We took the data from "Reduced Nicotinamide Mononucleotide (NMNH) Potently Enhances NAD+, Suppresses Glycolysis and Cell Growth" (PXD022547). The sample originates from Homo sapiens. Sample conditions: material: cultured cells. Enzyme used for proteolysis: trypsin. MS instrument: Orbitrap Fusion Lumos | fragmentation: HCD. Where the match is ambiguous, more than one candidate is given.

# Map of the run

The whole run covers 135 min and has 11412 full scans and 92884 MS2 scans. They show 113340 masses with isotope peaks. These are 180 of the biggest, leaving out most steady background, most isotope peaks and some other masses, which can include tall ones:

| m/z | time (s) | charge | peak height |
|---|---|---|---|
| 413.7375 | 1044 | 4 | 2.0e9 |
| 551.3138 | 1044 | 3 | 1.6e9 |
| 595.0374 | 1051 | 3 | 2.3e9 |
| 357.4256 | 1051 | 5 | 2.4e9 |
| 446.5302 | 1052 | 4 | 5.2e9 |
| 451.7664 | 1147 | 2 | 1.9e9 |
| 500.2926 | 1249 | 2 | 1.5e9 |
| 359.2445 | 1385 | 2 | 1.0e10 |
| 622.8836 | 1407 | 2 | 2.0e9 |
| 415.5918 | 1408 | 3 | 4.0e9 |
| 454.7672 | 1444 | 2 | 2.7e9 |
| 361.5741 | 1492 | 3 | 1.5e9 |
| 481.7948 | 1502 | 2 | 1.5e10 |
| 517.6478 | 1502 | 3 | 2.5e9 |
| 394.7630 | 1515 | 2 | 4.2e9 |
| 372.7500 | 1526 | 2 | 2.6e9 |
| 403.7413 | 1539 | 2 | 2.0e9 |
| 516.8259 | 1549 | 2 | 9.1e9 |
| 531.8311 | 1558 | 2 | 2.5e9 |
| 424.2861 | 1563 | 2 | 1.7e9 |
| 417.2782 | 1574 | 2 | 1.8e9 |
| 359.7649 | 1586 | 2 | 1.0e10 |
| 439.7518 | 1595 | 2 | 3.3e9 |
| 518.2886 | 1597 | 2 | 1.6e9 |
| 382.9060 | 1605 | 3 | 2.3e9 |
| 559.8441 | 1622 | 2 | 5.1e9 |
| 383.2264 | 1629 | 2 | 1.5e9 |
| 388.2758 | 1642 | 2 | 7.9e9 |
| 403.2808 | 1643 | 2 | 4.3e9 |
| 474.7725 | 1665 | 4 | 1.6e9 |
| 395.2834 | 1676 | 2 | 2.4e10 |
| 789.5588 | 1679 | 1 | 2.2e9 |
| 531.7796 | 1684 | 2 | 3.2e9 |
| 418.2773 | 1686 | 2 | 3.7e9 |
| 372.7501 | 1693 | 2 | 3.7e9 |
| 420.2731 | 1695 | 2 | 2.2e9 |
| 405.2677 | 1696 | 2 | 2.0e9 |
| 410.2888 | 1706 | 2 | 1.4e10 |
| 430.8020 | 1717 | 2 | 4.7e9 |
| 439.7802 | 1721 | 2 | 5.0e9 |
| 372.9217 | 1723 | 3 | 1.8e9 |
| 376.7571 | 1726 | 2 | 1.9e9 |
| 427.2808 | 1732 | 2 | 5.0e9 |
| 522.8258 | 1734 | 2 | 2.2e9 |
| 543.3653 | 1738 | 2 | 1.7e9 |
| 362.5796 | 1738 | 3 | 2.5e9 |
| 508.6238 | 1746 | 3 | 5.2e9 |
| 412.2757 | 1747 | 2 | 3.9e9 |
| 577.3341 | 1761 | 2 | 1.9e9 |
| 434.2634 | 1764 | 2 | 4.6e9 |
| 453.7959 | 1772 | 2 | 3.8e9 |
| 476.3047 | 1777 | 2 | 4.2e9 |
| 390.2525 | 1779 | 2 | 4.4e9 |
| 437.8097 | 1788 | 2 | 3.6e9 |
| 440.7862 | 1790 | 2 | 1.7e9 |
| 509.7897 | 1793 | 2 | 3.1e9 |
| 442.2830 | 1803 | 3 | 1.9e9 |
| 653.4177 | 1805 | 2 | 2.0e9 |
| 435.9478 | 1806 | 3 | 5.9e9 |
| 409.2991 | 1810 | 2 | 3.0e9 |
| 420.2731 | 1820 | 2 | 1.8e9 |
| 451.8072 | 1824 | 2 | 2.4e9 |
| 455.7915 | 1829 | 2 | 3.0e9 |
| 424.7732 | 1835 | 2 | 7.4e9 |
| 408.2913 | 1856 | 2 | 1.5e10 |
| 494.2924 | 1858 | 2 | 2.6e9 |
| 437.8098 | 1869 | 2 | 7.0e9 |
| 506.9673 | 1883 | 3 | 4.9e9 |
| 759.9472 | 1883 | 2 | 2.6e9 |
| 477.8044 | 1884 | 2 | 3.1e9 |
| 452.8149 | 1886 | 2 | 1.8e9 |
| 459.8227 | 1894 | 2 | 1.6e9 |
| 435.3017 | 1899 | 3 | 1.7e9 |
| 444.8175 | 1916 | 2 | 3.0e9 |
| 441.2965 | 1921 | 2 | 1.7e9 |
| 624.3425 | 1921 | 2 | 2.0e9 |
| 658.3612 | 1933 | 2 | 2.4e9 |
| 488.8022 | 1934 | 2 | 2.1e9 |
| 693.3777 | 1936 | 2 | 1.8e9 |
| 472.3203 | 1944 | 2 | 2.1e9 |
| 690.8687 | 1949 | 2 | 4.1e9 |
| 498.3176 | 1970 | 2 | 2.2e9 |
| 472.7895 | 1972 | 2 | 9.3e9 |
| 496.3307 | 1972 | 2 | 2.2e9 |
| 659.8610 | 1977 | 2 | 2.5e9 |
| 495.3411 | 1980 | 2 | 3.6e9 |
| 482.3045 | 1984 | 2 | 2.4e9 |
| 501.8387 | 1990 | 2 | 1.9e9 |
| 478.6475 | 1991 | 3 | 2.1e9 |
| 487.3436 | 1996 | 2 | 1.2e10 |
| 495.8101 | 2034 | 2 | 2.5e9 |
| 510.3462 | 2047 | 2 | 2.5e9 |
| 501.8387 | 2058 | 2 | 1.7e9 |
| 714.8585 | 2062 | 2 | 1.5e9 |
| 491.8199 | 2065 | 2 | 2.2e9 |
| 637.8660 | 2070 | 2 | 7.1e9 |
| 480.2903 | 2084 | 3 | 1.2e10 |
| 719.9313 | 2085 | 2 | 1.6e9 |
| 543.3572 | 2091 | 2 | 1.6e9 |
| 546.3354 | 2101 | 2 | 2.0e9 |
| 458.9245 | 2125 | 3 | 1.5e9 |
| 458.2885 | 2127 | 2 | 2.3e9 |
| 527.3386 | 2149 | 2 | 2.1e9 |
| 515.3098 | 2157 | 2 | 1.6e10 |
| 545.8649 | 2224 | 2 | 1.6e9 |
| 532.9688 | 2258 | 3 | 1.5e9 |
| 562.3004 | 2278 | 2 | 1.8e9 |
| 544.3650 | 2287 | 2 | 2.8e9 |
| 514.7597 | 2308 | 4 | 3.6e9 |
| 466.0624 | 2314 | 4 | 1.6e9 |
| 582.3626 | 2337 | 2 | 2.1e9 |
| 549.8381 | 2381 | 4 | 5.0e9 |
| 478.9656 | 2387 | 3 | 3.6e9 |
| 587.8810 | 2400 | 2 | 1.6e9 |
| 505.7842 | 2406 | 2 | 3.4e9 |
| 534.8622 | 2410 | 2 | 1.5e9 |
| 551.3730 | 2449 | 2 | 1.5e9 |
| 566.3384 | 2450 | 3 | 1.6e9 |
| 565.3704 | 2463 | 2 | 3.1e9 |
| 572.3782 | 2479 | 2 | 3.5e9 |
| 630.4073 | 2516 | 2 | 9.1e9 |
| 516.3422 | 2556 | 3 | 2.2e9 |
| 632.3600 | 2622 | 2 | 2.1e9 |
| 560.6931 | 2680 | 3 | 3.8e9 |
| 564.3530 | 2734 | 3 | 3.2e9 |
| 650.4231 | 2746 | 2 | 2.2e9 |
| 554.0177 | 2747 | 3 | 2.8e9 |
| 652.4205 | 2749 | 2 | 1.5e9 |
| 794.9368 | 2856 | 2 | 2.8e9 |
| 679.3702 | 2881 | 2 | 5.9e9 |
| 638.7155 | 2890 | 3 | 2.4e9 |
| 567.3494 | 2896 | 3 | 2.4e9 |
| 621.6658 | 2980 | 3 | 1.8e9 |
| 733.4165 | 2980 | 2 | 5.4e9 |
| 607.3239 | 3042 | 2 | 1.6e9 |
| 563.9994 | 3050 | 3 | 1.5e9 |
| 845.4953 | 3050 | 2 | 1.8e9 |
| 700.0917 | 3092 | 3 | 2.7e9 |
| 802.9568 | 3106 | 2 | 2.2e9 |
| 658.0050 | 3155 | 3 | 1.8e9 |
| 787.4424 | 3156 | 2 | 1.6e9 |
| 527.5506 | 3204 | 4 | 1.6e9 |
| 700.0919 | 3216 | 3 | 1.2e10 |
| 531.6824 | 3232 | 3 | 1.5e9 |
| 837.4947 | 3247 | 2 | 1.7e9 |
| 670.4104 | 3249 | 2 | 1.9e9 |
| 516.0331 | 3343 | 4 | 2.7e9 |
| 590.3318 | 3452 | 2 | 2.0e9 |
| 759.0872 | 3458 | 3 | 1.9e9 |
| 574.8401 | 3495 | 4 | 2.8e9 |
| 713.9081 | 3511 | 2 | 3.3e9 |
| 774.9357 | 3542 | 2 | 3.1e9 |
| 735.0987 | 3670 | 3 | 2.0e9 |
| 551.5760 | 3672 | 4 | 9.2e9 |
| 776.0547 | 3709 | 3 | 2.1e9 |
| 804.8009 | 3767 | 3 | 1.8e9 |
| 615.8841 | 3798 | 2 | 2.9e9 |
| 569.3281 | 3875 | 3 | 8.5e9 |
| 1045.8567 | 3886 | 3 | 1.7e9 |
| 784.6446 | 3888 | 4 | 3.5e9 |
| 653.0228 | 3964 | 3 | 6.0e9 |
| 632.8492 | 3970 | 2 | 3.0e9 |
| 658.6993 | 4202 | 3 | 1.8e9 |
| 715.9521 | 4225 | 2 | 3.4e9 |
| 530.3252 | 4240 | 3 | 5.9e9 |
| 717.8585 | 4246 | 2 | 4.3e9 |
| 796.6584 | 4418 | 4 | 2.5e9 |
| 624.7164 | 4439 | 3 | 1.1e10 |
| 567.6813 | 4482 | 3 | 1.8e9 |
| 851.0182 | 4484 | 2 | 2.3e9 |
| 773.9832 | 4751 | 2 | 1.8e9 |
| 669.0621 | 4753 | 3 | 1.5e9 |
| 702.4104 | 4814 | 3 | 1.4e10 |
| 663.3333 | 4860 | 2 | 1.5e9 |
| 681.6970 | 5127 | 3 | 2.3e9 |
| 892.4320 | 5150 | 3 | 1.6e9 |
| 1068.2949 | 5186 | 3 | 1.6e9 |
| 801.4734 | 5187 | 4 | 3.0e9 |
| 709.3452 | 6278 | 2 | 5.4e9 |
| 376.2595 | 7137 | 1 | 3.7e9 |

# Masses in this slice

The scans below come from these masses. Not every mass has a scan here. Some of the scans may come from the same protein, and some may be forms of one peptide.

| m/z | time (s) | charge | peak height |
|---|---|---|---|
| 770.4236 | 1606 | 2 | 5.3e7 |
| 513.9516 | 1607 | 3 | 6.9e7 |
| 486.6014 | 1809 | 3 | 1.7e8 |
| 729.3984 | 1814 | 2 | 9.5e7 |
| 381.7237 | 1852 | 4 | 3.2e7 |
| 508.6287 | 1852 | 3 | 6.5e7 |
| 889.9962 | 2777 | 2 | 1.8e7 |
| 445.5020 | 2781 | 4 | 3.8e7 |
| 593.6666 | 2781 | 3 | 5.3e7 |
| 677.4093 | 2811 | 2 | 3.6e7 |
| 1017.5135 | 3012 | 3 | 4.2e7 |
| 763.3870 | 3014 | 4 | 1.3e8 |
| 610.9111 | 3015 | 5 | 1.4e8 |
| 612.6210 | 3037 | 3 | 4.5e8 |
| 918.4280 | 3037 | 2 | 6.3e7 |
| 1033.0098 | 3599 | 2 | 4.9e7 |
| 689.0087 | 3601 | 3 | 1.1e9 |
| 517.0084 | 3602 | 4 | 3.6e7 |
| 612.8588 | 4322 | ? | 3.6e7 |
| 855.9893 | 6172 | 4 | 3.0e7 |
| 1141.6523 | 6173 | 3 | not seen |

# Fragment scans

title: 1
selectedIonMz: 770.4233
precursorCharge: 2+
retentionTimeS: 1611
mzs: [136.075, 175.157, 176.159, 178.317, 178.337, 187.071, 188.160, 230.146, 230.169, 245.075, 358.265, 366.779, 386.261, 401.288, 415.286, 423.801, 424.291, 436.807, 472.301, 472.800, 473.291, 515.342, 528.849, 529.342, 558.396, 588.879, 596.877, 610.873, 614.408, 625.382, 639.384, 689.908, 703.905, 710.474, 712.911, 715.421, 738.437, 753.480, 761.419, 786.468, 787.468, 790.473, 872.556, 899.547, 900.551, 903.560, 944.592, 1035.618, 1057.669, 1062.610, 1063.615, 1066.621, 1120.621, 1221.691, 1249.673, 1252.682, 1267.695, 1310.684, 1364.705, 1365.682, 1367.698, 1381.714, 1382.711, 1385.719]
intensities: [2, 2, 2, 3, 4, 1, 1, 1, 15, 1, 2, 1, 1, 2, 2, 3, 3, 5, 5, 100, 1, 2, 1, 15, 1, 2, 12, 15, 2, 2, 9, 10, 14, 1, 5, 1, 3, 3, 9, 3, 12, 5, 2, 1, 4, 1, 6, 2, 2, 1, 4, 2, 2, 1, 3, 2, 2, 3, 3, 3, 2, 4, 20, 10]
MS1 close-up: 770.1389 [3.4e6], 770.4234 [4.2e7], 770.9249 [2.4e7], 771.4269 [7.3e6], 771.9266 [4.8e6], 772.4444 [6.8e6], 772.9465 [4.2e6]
What each peak is: 358.265 b1+; 944.592 b4+; 472.800 b4++; 1057.669 b5+; 529.342 b5++; 610.873 b6++; 639.384 b7++; 703.905 b8++; 245.075 y2-H2O+; 761.419 precursor-H2O++; 187.071 internal GE; 136.075 immonium Y; 230.169 tag ion
Suggested sequence: [+229.1629]-KK[+229.1629]NDIYGED
Estimated confidence: tentative
Protein: Rab GDP dissociation inhibitor beta (GDI2, P50395), if the peptide is right

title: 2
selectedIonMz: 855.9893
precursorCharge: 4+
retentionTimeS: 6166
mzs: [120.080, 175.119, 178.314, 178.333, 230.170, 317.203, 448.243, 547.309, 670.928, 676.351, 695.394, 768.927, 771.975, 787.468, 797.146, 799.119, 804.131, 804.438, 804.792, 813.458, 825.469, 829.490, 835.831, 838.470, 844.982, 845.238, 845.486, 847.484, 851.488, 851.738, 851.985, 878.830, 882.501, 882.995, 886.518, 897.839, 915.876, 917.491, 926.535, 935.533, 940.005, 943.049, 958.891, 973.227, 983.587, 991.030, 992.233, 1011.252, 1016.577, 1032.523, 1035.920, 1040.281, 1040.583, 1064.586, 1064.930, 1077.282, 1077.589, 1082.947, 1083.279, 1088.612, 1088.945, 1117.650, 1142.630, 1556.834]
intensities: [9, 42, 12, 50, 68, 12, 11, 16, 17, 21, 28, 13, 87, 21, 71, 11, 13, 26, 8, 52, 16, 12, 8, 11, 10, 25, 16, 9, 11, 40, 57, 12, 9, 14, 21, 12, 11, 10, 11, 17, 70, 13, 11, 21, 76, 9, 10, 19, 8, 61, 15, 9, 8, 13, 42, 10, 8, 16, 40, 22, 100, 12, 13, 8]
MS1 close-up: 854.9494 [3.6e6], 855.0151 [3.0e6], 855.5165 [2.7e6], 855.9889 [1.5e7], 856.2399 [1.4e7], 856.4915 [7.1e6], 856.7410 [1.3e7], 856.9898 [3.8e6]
What each peak is: 175.119 y1+; 787.468 y7+; 983.587 y9+; 670.928 y10++; 771.975 y12++; 829.490 y13++; 943.049 y15++; 1016.577 y16++; 797.146 y17+++; 915.876 y20+++; 958.891 y21+++; 317.203 b1+; 448.243 b2+; 547.309 b3+; 676.351 b4+; 917.491 b6+; 1032.523 b7+; 695.394 b8++; 768.927 b9++; 825.469 b10++; 940.005 b12++; 813.458 b15+++; 878.830 b17+++; 897.839 b18+++; 935.533 b19+++; 973.227 b20+++; 1082.947 b23+++; 851.488 precursor-H2O++++; 851.738 precursor-NH3++++; 120.080 immonium F; 230.170 tag ion; 851.985 precursor-NH3++++ M+1; 1083.279 b23+++ M+1
Suggested sequence: [+229.1629]-SMVEQLDK[+229.1629]FLNDTTK[+229.1629]PVGLLLSER
Estimated confidence: confident
Protein: BRCA2 and CDKN1A-interacting protein (BCCIP, Q9P287)

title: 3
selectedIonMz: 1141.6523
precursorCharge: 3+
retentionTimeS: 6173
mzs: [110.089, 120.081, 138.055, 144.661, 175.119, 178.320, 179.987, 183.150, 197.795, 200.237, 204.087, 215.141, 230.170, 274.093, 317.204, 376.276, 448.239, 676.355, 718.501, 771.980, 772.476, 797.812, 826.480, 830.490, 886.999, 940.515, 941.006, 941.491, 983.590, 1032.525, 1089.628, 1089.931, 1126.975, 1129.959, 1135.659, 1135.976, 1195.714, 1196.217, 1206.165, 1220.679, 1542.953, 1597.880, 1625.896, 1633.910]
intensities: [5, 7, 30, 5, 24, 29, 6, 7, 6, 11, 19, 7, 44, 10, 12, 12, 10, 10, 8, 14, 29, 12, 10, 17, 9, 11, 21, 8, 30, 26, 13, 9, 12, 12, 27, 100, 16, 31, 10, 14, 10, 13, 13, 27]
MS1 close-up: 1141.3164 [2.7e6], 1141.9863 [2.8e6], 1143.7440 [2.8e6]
What each peak is: 175.119 y1+; 983.590 y9+; 1542.953 y12+; 771.980 y12++; 317.204 b1+; 448.239 b2+; 676.355 b4+; 1032.525 b7+; 120.081 immonium F; 230.170 tag ion; 772.476 y12++ M+1
Suggested sequence: [+229.1629]-SMVEQLDK[+229.1629]FLNDTTK[+229.1629]PVGLLLSER at M+2
Estimated confidence: leaning
Not ruled out: [+229.1629]-SMVEQLDK[+229.1629]FLN[+0.9840]DTTK[+229.1629]PVGLLLSER at M+1 (doubtful)
Either deamidation, or the instrument picked a heavier isotope.
Protein: BRCA2 and CDKN1A-interacting protein (BCCIP, Q9P287)

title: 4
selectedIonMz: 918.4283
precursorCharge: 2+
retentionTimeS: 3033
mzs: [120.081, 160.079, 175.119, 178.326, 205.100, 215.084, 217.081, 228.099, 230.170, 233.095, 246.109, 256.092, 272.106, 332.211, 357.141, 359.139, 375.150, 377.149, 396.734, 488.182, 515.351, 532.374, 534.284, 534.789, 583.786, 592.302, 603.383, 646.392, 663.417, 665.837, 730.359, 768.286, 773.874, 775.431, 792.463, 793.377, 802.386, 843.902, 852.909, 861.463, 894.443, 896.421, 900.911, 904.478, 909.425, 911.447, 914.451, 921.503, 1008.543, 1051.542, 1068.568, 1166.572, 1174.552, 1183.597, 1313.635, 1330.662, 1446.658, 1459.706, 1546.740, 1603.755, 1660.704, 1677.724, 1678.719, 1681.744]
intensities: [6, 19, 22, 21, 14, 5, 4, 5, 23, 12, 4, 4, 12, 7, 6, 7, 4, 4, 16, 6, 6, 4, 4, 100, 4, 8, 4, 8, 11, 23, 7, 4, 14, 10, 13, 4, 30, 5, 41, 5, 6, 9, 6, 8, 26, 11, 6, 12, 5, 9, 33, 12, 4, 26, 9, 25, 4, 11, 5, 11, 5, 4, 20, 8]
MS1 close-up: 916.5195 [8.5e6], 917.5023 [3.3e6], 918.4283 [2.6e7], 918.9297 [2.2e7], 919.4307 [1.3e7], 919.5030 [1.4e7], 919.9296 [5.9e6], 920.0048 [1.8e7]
What each peak is: 175.119 y1+; 532.374 y2+; 663.417 y3+; 792.463 y4+; 921.503 y5+; 1068.568 y6+; 534.789 y6++; 1183.597 y7+; 592.302 y7++; 1330.662 y8+; 665.837 y8++; 1459.706 y9+; 730.359 y9++; 1546.740 y10+; 773.874 y10++; 1603.755 y11+; 802.386 y11++; 852.909 y12++; 233.095 b2+; 377.149 b4+; 768.286 b7+; 515.351 y2-NH3+; 646.392 y3-NH3+; 775.431 y4-NH3+; 904.478 y5-NH3+; 1051.542 y6-NH3+; 1166.572 y7-NH3+; 583.786 y7-NH3++; 1313.635 y8-NH3+; 793.377 y11-H2O++; 843.902 y12-H2O++; 215.084 b2-H2O+; 272.106 b3-H2O+; 359.139 b4-H2O+; 488.182 b5-H2O+; 205.100 a2+; 909.425 precursor-H2O++; 217.081 internal SE; 228.099 internal TGS-H2O; 246.109 internal TGS; 375.150 internal TGSE; 120.081 immonium F; 230.170 tag ion
Suggested sequence: MTGSEFDFEEMK[+229.1629]R
Estimated confidence: confident
Protein: Rab GDP dissociation inhibitor beta (GDI2, P50395)

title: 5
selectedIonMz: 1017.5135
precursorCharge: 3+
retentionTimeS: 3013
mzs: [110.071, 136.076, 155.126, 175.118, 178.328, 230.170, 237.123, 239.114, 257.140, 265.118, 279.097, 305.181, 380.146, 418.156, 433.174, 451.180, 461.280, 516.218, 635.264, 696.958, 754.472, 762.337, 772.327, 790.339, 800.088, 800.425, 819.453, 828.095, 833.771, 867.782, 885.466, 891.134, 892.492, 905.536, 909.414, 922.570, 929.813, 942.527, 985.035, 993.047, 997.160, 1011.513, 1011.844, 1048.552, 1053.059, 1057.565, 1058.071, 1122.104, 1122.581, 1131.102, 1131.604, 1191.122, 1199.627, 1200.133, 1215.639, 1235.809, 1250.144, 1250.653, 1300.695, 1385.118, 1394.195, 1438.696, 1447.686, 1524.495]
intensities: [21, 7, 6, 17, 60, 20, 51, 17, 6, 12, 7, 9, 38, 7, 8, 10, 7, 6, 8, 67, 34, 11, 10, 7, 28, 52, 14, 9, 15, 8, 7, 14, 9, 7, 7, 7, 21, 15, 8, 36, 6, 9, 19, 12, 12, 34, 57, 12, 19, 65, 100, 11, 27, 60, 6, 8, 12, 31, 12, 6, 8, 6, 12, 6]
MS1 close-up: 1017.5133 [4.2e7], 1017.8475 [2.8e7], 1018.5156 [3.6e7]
What each peak is: 175.118 y1+; 922.570 y5+; 696.958 y7++; 754.472 y8++; 942.527 y11++; 993.047 y12++; 1057.565 y13++; 1131.102 y14++; 1199.627 y15++; 1250.144 y16++; 1300.695 y17++; 891.134 y18+++; 265.118 b2+; 380.146 b3+; 451.180 b4+; 790.339 b7+; 1438.696 b20++; 905.536 y5-NH3+; 1048.552 y13-H2O++; 1122.104 y14-H2O++; 1122.581 y14-NH3++; 1191.122 y15-NH3++; 433.174 b4-H2O+; 635.264 b6-H2O+; 772.327 b7-H2O+; 237.123 a2+; 762.337 a7+; 1011.513 precursor-H2O+++; 1011.844 precursor-NH3+++; 239.114 internal TH; 279.097 internal YD; 110.071 immonium H; 136.076 immonium Y; 230.170 tag ion; 1058.071 y13++ M+1; 1131.604 y14++ M+1; 1200.133 y15++ M+1; 1250.653 y16++ M+1
Suggested sequence: TYDATTHFETTC[+57.0215]DDIK[+229.1629]NIYK[+229.1629]R
Estimated confidence: confident
Protein: Rab GDP dissociation inhibitor beta (GDI2, P50395)

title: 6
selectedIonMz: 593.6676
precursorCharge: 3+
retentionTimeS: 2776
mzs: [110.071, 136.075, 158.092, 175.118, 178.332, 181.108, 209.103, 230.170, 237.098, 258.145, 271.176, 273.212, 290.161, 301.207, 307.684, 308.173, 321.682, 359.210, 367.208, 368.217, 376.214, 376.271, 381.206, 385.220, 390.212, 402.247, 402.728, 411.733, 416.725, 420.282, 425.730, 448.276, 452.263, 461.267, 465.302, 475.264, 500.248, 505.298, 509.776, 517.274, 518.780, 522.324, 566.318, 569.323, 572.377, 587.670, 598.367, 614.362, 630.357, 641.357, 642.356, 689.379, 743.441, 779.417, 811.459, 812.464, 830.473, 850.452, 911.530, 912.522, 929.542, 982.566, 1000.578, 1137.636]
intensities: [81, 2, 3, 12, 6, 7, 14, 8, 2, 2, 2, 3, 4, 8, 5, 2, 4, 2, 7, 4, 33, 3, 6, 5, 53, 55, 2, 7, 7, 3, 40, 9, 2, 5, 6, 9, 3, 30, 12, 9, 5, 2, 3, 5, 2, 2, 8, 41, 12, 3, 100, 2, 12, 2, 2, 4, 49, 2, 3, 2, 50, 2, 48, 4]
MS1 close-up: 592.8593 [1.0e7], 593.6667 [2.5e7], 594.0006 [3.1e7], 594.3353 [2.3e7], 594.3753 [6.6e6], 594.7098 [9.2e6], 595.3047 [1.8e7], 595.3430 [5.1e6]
What each peak is: 175.118 y1+; 402.247 y4+; 517.274 y5+; 630.357 y6+; 743.441 y7+; 830.473 y8+; 929.542 y9+; 1000.578 y10+; 1137.636 y11+; 569.323 y11++; 301.207 b1+; 448.276 b2+; 505.298 b3+; 642.356 b4+; 321.682 b4++; 779.417 b5+; 390.212 b5++; 850.452 b6+; 425.730 b6++; 475.264 b7++; 518.780 b8++; 689.379 b11++; 158.092 y1-NH3+; 271.176 y2-NH3+; 385.220 y4-NH3+; 500.248 y5-NH3+; 812.464 y8-H2O+; 911.530 y9-H2O+; 912.522 y9-NH3+; 982.566 y10-H2O+; 381.206 b5-H2O++; 416.725 b6-H2O++; 509.776 b8-H2O++; 566.318 b9-H2O++; 273.212 a1+; 420.282 a2+; 614.362 a4+; 587.670 precursor-H2O+++; 181.108 internal HA-CO; 209.103 internal HA; 258.145 internal AVS; 308.173 internal HAV; 110.071 immonium H; 230.170 tag ion
Suggested sequence: [+229.1629]-AFGHHAVSLLDGGLR
Estimated confidence: confident
Protein: 3-mercaptopyruvate sulfurtransferase (MPST, P25325)

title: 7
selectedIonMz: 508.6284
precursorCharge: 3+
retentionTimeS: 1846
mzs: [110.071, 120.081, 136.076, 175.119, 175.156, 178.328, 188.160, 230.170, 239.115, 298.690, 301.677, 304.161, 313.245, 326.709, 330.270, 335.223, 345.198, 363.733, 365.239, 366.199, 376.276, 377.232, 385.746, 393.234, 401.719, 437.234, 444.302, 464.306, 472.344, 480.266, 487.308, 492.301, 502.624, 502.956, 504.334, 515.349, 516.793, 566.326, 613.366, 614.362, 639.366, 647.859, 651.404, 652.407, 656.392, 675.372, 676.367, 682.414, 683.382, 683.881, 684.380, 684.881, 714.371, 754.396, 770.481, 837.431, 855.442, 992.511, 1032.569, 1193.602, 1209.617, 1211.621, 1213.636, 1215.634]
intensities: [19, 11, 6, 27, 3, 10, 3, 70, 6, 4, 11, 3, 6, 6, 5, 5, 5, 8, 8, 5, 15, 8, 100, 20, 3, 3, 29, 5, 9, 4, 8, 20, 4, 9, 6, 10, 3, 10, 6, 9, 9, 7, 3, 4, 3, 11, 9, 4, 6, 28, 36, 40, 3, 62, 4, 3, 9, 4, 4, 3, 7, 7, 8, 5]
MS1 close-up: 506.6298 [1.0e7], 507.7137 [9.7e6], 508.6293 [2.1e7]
What each peak is: 175.119 y1+; 335.223 y3++; 770.481 y4+; 385.746 y4++; 1032.569 y6+; 516.793 y6++; 566.326 y7++; 393.234 b1+; 492.301 b2+; 639.366 b3+; 754.396 b4+; 855.442 b5+; 992.511 b6+; 515.349 y2-NH3+; 652.407 y3-NH3+; 326.709 y3-NH3++; 377.232 y4-NH3++; 837.431 b5-H2O+; 365.239 a1+; 464.306 a2+; 502.624 precursor-H2O+++; 502.956 precursor-NH3+++; 239.115 internal TH; 110.071 immonium H; 120.081 immonium F; 136.076 immonium Y; 230.170 tag ion
Suggested sequence: [+229.1629]-YVFDTHK[+229.1629]R
Estimated confidence: confident
Protein: Selenocysteine-specific elongation factor (EEFSEC, P57772)

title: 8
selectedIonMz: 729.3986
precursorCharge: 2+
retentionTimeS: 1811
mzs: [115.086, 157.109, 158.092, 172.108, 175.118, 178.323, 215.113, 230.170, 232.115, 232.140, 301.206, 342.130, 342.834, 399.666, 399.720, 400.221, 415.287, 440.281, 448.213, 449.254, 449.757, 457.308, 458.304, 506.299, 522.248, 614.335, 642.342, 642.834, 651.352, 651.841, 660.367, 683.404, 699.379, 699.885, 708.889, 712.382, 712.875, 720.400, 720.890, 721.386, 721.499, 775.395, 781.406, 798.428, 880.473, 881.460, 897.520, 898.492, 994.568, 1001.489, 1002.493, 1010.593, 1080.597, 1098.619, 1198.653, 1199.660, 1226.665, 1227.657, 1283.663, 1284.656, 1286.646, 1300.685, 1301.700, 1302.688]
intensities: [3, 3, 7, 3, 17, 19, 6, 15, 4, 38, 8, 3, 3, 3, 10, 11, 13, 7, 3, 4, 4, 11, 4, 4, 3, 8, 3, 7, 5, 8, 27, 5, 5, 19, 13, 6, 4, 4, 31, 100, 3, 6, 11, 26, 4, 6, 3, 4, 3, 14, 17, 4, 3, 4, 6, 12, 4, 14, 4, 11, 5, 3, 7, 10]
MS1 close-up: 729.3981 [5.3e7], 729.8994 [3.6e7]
What each peak is: 175.118 y1+; 232.140 y2+; 448.213 y4+; 660.367 y6+; 775.395 y7+; 1001.489 y9+; 301.206 b1+; 457.308 b2+; 683.404 b4+; 798.428 b5+; 399.720 b5++; 449.254 b6++; 1010.593 b7+; 1226.665 b9+; 1283.663 b10+; 642.342 b10++; 157.109 y1-H2O+; 158.092 y1-NH3+; 215.113 y2-NH3+; 440.281 b2-NH3+; 781.406 b5-NH3+; 880.473 b6-NH3+; 1080.597 b8-NH3+; 720.400 precursor-H2O++; 720.890 precursor-NH3++; 342.130 internal PED; 230.170 tag ion; 449.757 b6++ M+1; 1002.493 y9+ M+1
Suggested sequence: [+229.1629]-ARPEDVISEGR
Estimated confidence: confident
Protein: 3-mercaptopyruvate sulfurtransferase (MPST, P25325)

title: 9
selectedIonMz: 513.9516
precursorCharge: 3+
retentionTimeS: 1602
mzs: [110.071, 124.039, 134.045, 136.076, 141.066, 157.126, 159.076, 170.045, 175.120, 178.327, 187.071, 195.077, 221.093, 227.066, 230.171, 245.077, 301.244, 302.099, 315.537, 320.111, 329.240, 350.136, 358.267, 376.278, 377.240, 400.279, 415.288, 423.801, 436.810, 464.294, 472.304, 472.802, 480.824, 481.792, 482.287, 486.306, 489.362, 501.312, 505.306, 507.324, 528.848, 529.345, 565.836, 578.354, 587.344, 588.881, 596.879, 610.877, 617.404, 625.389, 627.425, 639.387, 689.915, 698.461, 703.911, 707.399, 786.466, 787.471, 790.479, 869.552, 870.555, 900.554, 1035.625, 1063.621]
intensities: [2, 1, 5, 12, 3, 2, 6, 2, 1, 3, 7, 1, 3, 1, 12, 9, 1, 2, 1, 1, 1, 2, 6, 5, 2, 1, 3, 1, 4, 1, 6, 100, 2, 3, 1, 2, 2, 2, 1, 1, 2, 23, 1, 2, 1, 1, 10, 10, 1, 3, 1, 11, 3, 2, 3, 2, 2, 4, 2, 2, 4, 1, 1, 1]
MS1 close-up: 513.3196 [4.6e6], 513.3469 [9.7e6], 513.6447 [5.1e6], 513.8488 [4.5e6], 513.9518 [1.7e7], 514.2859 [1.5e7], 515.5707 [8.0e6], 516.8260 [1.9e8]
What each peak is: 134.045 y1+; 320.111 y3+; 358.267 b1+; 415.288 b3++; 472.802 b4++; 529.345 b5++; 610.877 b6++; 639.387 b7++; 703.911 b8++; 245.077 y2-H2O+; 302.099 y3-H2O+; 464.294 b4-NH3++; 159.076 internal GE-CO; 187.071 internal GE; 221.093 internal YG; 350.136 internal YGE; 136.076 immonium Y; 230.171 tag ion
Suggested sequence: [+229.1629]-KK[+229.1629]NDIYGED
Estimated confidence: leaning
Not ruled out: K[+229.1629]K[+229.1629]NDIYGED (doubtful)
The peaks do not settle the modification site.
Protein: Rab GDP dissociation inhibitor beta (GDI2, P50395)

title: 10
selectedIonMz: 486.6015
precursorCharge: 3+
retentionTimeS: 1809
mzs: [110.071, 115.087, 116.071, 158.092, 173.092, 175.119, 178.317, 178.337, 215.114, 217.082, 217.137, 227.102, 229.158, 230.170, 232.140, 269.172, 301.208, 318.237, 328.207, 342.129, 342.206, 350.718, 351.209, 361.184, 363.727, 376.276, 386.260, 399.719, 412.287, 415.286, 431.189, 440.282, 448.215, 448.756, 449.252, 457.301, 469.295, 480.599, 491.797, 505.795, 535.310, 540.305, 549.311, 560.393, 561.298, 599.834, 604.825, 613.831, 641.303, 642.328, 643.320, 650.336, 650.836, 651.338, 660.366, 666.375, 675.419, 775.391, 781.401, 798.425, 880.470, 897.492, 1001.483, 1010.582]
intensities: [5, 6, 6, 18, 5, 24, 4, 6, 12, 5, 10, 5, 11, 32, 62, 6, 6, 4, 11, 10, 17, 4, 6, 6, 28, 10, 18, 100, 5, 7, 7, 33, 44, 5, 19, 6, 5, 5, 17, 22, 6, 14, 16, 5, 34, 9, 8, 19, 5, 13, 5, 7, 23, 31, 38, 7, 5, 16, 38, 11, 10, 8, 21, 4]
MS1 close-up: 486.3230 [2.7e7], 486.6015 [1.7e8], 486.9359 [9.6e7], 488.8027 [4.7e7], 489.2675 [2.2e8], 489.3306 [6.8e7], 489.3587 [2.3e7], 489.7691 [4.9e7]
Same neutral mass as scan 8, at another charge and at about the same time. The peaks in common include that scan's b6++, b7+, y1+, y2+, y4+, y6+, y7+ and y9+.
What each peak is: 175.119 y1+; 232.140 y2+; 361.184 y3+; 448.215 y4+; 561.298 y5+; 660.366 y6+; 775.391 y7+; 1001.483 y9+; 301.208 b1+; 229.158 b2++; 342.206 b4++; 798.425 b5+; 399.719 b5++; 897.492 b6+; 449.252 b6++; 1010.582 b7+; 505.795 b7++; 549.311 b8++; 613.831 b9++; 158.092 y1-NH3+; 215.114 y2-NH3+; 431.189 y4-NH3+; 440.282 b2-NH3+; 269.172 b3-NH3++; 666.375 b4-NH3+; 781.401 b5-NH3+; 880.470 b6-NH3+; 540.305 b8-H2O++; 604.825 b9-H2O++; 480.599 precursor-H2O+++; 217.082 internal SE; 227.102 internal PE; 342.129 internal PED; 230.170 tag ion
Suggested sequence: [+229.1629]-ARPEDVISEGR
Estimated confidence: confident
Protein: 3-mercaptopyruvate sulfurtransferase (MPST, P25325)

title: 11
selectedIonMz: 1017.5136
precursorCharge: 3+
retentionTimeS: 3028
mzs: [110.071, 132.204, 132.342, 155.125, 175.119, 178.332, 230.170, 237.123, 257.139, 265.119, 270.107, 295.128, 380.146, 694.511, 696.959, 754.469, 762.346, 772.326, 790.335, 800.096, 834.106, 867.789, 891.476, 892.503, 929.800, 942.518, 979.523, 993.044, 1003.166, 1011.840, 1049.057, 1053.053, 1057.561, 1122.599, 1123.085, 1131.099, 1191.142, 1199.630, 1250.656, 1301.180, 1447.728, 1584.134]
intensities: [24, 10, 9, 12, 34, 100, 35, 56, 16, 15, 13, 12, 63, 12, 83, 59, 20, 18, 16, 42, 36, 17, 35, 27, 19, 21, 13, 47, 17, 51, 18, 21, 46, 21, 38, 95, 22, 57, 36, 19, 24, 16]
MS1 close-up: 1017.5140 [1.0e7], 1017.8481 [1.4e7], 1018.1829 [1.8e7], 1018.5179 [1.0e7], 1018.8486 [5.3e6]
Same precursor as scan 5 and at about the same time. Recurring here: that scan's y1+, y7++, y8++, y11++, y12++, y13++, y14++ and y15++.
What each peak is: 175.119 y1+; 696.959 y7++; 754.469 y8++; 942.518 y11++; 993.044 y12++; 1057.561 y13++; 1131.099 y14++; 1199.630 y15++; 265.119 b2+; 380.146 b3+; 790.335 b7+; 1049.057 y13-NH3++; 1122.599 y14-NH3++; 772.326 b7-H2O+; 237.123 a2+; 1011.840 precursor-NH3+++; 110.071 immonium H; 230.170 tag ion
Suggested sequence: TYDATTHFETTC[+57.0215]DDIK[+229.1629]NIYK[+229.1629]R
Estimated confidence: confident
Protein: Rab GDP dissociation inhibitor beta (GDI2, P50395)

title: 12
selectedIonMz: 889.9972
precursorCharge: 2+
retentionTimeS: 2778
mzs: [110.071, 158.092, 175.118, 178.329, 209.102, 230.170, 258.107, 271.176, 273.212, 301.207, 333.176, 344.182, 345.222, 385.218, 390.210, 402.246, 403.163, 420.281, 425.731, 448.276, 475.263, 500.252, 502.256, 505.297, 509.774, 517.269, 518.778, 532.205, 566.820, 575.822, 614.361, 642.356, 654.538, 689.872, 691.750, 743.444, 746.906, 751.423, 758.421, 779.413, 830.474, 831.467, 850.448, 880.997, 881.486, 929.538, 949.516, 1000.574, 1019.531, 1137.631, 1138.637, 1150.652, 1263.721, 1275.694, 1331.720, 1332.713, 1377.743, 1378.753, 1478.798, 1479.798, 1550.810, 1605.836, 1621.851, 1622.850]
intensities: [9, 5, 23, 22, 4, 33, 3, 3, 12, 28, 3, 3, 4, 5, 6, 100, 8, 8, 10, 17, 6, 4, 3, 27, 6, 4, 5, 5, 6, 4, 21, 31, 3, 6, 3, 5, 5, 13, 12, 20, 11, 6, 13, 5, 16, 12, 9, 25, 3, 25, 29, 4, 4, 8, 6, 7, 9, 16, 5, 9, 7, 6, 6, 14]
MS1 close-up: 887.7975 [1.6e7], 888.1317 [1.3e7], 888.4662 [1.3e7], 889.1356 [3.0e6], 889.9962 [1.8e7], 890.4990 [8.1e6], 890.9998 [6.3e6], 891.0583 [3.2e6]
Same neutral mass as scan 6, at another charge and at about the same time. The peaks in common include scan 6's y1+, y4+, y5+, y7+, y8+, y9+, y10+ and y11+.
What each peak is: 175.118 y1+; 345.222 y3+; 402.246 y4+; 517.269 y5+; 743.444 y7+; 830.474 y8+; 929.538 y9+; 1000.574 y10+; 1137.631 y11+; 1331.720 y13+; 1478.798 y14+; 301.207 b1+; 448.276 b2+; 505.297 b3+; 642.356 b4+; 779.413 b5+; 850.448 b6+; 949.516 b7+; 475.263 b7++; 518.778 b8++; 1377.743 b11+; 158.092 y1-NH3+; 271.176 y2-NH3+; 385.218 y4-NH3+; 500.252 y5-NH3+; 509.774 b8-H2O++; 273.212 a1+; 420.281 a2+; 614.361 a4+; 751.423 a5+; 880.997 precursor-H2O++; 881.486 precursor-NH3++; 209.102 internal HA; 110.071 immonium H; 230.170 tag ion; 1138.637 y11+ M+1; 1332.713 y13+ M+1; 1479.798 y14+ M+1
Suggested sequence: [+229.1629]-AFGHHAVSLLDGGLR
Estimated confidence: confident
Protein: 3-mercaptopyruvate sulfurtransferase (MPST, P25325)

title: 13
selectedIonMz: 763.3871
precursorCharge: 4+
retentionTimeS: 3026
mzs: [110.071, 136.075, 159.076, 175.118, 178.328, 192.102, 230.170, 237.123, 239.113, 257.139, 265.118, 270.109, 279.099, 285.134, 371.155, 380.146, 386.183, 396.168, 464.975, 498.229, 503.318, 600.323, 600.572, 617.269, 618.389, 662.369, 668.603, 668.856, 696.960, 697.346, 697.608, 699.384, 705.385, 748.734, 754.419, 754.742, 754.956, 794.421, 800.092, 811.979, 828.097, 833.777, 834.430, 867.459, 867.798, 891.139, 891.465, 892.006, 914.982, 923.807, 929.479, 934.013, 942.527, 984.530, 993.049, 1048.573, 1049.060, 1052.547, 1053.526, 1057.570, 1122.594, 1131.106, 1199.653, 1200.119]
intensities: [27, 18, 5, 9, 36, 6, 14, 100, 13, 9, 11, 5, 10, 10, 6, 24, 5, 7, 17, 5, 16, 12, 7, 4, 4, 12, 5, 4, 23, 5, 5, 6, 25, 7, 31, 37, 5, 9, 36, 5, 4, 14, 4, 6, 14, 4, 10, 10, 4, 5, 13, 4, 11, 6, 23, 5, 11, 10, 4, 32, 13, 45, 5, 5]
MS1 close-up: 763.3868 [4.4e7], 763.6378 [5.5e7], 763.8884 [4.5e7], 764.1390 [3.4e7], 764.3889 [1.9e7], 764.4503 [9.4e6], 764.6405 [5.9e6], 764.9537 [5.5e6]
Same neutral mass as scan 11, in a different charge state and at about the same time. Recurring here: that scan's b2+, b3+, y1+, y7++, y11++, y12++, y13++ and y14++.
What each peak is: 175.118 y1+; 696.960 y7++; 464.975 y7+++; 503.318 y8+++; 811.979 y9++; 892.006 y10++; 942.527 y11++; 993.049 y12++; 662.369 y12+++; 1057.570 y13++; 705.385 y13+++; 1131.106 y14++; 800.092 y15+++; 833.777 y16+++; 867.459 y17+++; 891.139 y18+++; 668.603 y18++++; 929.479 y19+++; 265.118 b2+; 380.146 b3+; 934.013 y11-NH3++; 984.530 y12-NH3++; 1048.573 y13-H2O++; 1049.060 y13-NH3++; 1122.594 y14-NH3++; 237.123 a2+; 239.113 internal TH; 257.139 internal HF-CO; 279.099 internal YD; 285.134 internal HF; 386.183 internal THF; 110.071 immonium H; 136.075 immonium Y; 230.170 tag ion; 668.856 y18++++ M+1; 867.798 y17+++ M+1
Suggested sequence: TYDATTHFETTC[+57.0215]DDIK[+229.1629]NIYK[+229.1629]R
Estimated confidence: confident
Protein: Rab GDP dissociation inhibitor beta (GDI2, P50395)

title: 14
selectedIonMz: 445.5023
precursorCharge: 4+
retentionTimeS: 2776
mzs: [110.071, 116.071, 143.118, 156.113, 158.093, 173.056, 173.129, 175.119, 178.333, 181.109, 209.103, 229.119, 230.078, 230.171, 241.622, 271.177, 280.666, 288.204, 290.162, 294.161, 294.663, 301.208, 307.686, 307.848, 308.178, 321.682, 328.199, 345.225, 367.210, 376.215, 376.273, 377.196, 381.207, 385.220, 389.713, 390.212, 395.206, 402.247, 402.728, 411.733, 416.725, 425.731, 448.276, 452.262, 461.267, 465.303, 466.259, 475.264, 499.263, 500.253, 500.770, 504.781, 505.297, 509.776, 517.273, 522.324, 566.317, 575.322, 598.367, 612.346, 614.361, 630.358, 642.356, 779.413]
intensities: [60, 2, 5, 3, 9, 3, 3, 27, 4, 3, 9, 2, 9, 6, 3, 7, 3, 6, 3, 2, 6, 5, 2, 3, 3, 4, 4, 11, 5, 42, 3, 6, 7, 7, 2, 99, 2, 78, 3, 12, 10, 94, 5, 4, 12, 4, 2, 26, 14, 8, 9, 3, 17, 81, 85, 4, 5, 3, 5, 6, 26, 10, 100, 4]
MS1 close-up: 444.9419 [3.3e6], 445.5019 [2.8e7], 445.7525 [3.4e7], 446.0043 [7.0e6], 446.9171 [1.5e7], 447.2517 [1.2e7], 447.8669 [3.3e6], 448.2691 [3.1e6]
Same neutral mass as scan 12, at another charge and at about the same time. Recurring here: that scan's b3+, b4+, b5+, b7++, y1+, y3+, y4+ and y5+.
What each peak is: 175.119 y1+; 288.204 y2+; 345.225 y3+; 402.247 y4+; 517.273 y5+; 630.358 y6+; 301.208 b1+; 448.276 b2+; 505.297 b3+; 642.356 b4+; 321.682 b4++; 779.413 b5+; 390.212 b5++; 425.731 b6++; 475.264 b7++; 575.322 b9++; 158.093 y1-NH3+; 271.177 y2-NH3+; 328.199 y3-NH3+; 385.220 y4-NH3+; 499.263 y5-H2O+; 612.346 y6-H2O+; 381.207 b5-H2O++; 416.725 b6-H2O++; 466.259 b7-H2O++; 509.776 b8-H2O++; 566.317 b9-H2O++; 614.361 a4+; 173.056 internal DG; 181.109 internal HA-CO; 209.103 internal HA; 229.119 internal LD; 230.078 internal DGG; 395.206 internal HAVS; 110.071 immonium H; 230.171 tag ion
Suggested sequence: [+229.1629]-AFGHHAVSLLDGGLR
Estimated confidence: confident
Protein: 3-mercaptopyruvate sulfurtransferase (MPST, P25325)

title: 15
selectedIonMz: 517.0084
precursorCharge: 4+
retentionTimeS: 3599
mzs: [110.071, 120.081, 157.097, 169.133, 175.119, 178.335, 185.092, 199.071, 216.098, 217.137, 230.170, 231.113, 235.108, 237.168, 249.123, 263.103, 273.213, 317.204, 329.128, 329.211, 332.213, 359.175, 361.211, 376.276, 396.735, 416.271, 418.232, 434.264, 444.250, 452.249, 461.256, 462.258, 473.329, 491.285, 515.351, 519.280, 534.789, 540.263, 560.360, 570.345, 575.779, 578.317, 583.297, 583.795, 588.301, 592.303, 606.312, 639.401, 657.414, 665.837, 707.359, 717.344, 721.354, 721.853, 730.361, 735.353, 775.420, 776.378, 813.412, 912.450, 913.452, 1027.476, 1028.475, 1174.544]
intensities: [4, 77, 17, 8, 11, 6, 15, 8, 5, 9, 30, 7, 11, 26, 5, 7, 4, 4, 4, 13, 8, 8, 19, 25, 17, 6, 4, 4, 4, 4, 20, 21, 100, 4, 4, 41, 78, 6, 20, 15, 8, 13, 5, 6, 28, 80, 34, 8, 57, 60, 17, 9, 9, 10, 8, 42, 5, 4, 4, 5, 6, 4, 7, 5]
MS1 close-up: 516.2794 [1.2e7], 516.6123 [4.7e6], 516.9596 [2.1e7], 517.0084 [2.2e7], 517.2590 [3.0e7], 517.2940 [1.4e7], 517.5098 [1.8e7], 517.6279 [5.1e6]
Compared with scan 4, the neutral mass is about 229.16 Da heavier. Shared peaks include scan 4's y1+, y6++, y7++, y8++ and y9++. Shifted by that mass: scan 4's b2+ to 462.258, b4+ to 606.312.
What each peak is: 175.119 y1+; 332.213 y3++; 396.735 y4++; 461.256 y5++; 534.789 y6++; 592.303 y7++; 665.837 y8++; 730.361 y9++; 361.211 b1+; 462.258 b2+; 519.280 b3+; 606.312 b4+; 735.353 b5+; 515.351 y2-NH3+; 452.249 y5-H2O++; 583.297 y7-H2O++; 583.795 y7-NH3++; 721.354 y9-H2O++; 444.250 b2-H2O+; 588.301 b4-H2O+; 717.344 b5-H2O+; 434.264 a2+; 491.285 a3+; 578.317 a4+; 707.359 a5+; 235.108 internal FD-CO; 263.103 internal FD; 120.081 immonium F; 230.170 tag ion; 721.853 y9-H2O++ M+1
Suggested sequence: [+229.1629]-MTGSEFDFEEMK[+229.1629]R
Estimated confidence: confident
Protein: Rab GDP dissociation inhibitor beta (GDI2, P50395)

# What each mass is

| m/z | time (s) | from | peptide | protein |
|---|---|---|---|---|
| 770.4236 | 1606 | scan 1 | [+229.1629]-KK[+229.1629]NDIYGED (only a guess) | GDI2, if the peptide is right |
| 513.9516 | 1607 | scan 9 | [+229.1629]-KK[+229.1629]NDIYGED (site uncertain) | GDI2 |
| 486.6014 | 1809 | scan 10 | [+229.1629]-ARPEDVISEGR | MPST |
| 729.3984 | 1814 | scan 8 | [+229.1629]-ARPEDVISEGR | MPST |
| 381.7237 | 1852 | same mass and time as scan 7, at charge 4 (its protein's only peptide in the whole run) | [+229.1629]-YVFDTHK[+229.1629]R | EEFSEC (rests on one peptide) |
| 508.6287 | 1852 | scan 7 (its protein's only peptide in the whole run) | [+229.1629]-YVFDTHK[+229.1629]R | EEFSEC (rests on one peptide) |
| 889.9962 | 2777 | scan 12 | [+229.1629]-AFGHHAVSLLDGGLR | MPST |
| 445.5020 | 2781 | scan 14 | [+229.1629]-AFGHHAVSLLDGGLR | MPST |
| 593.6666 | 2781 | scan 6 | [+229.1629]-AFGHHAVSLLDGGLR | MPST |
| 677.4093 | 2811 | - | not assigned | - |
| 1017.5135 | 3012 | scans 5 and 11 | TYDATTHFETTC[+57.0215]DDIK[+229.1629]NIYK[+229.1629]R | GDI2 |
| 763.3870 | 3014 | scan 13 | TYDATTHFETTC[+57.0215]DDIK[+229.1629]NIYK[+229.1629]R | GDI2 |
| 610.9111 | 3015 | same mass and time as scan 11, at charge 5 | TYDATTHFETTC[+57.0215]DDIK[+229.1629]NIYK[+229.1629]R | GDI2 |
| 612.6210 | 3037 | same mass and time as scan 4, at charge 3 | MTGSEFDFEEMK[+229.1629]R | GDI2 |
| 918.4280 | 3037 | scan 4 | MTGSEFDFEEMK[+229.1629]R | GDI2 |
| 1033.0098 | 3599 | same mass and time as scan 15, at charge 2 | [+229.1629]-MTGSEFDFEEMK[+229.1629]R | GDI2 |
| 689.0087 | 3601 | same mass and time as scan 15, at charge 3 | [+229.1629]-MTGSEFDFEEMK[+229.1629]R | GDI2 |
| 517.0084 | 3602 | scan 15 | [+229.1629]-MTGSEFDFEEMK[+229.1629]R | GDI2 |
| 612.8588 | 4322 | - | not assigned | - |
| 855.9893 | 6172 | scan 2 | [+229.1629]-SMVEQLDK[+229.1629]FLNDTTK[+229.1629]PVGLLLSER | BCCIP |
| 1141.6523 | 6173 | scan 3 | [+229.1629]-SMVEQLDK[+229.1629]FLNDTTK[+229.1629]PVGLLLSER at M+2 (uncertain) | BCCIP |

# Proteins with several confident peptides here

- Scans 4, 5, 9, 11, 13 and 15: 3 peptides of Rab GDP dissociation inhibitor beta (GDI2, P50395). These scans cover residues 403-445 of its 445 residues. Scan 1 may belong here too.
- Scans 6, 8, 10, 12 and 14: 2 peptides of 3-mercaptopyruvate sulfurtransferase (MPST, P25325). These scans cover residues 119-133 and 283-293 of its 297 residues.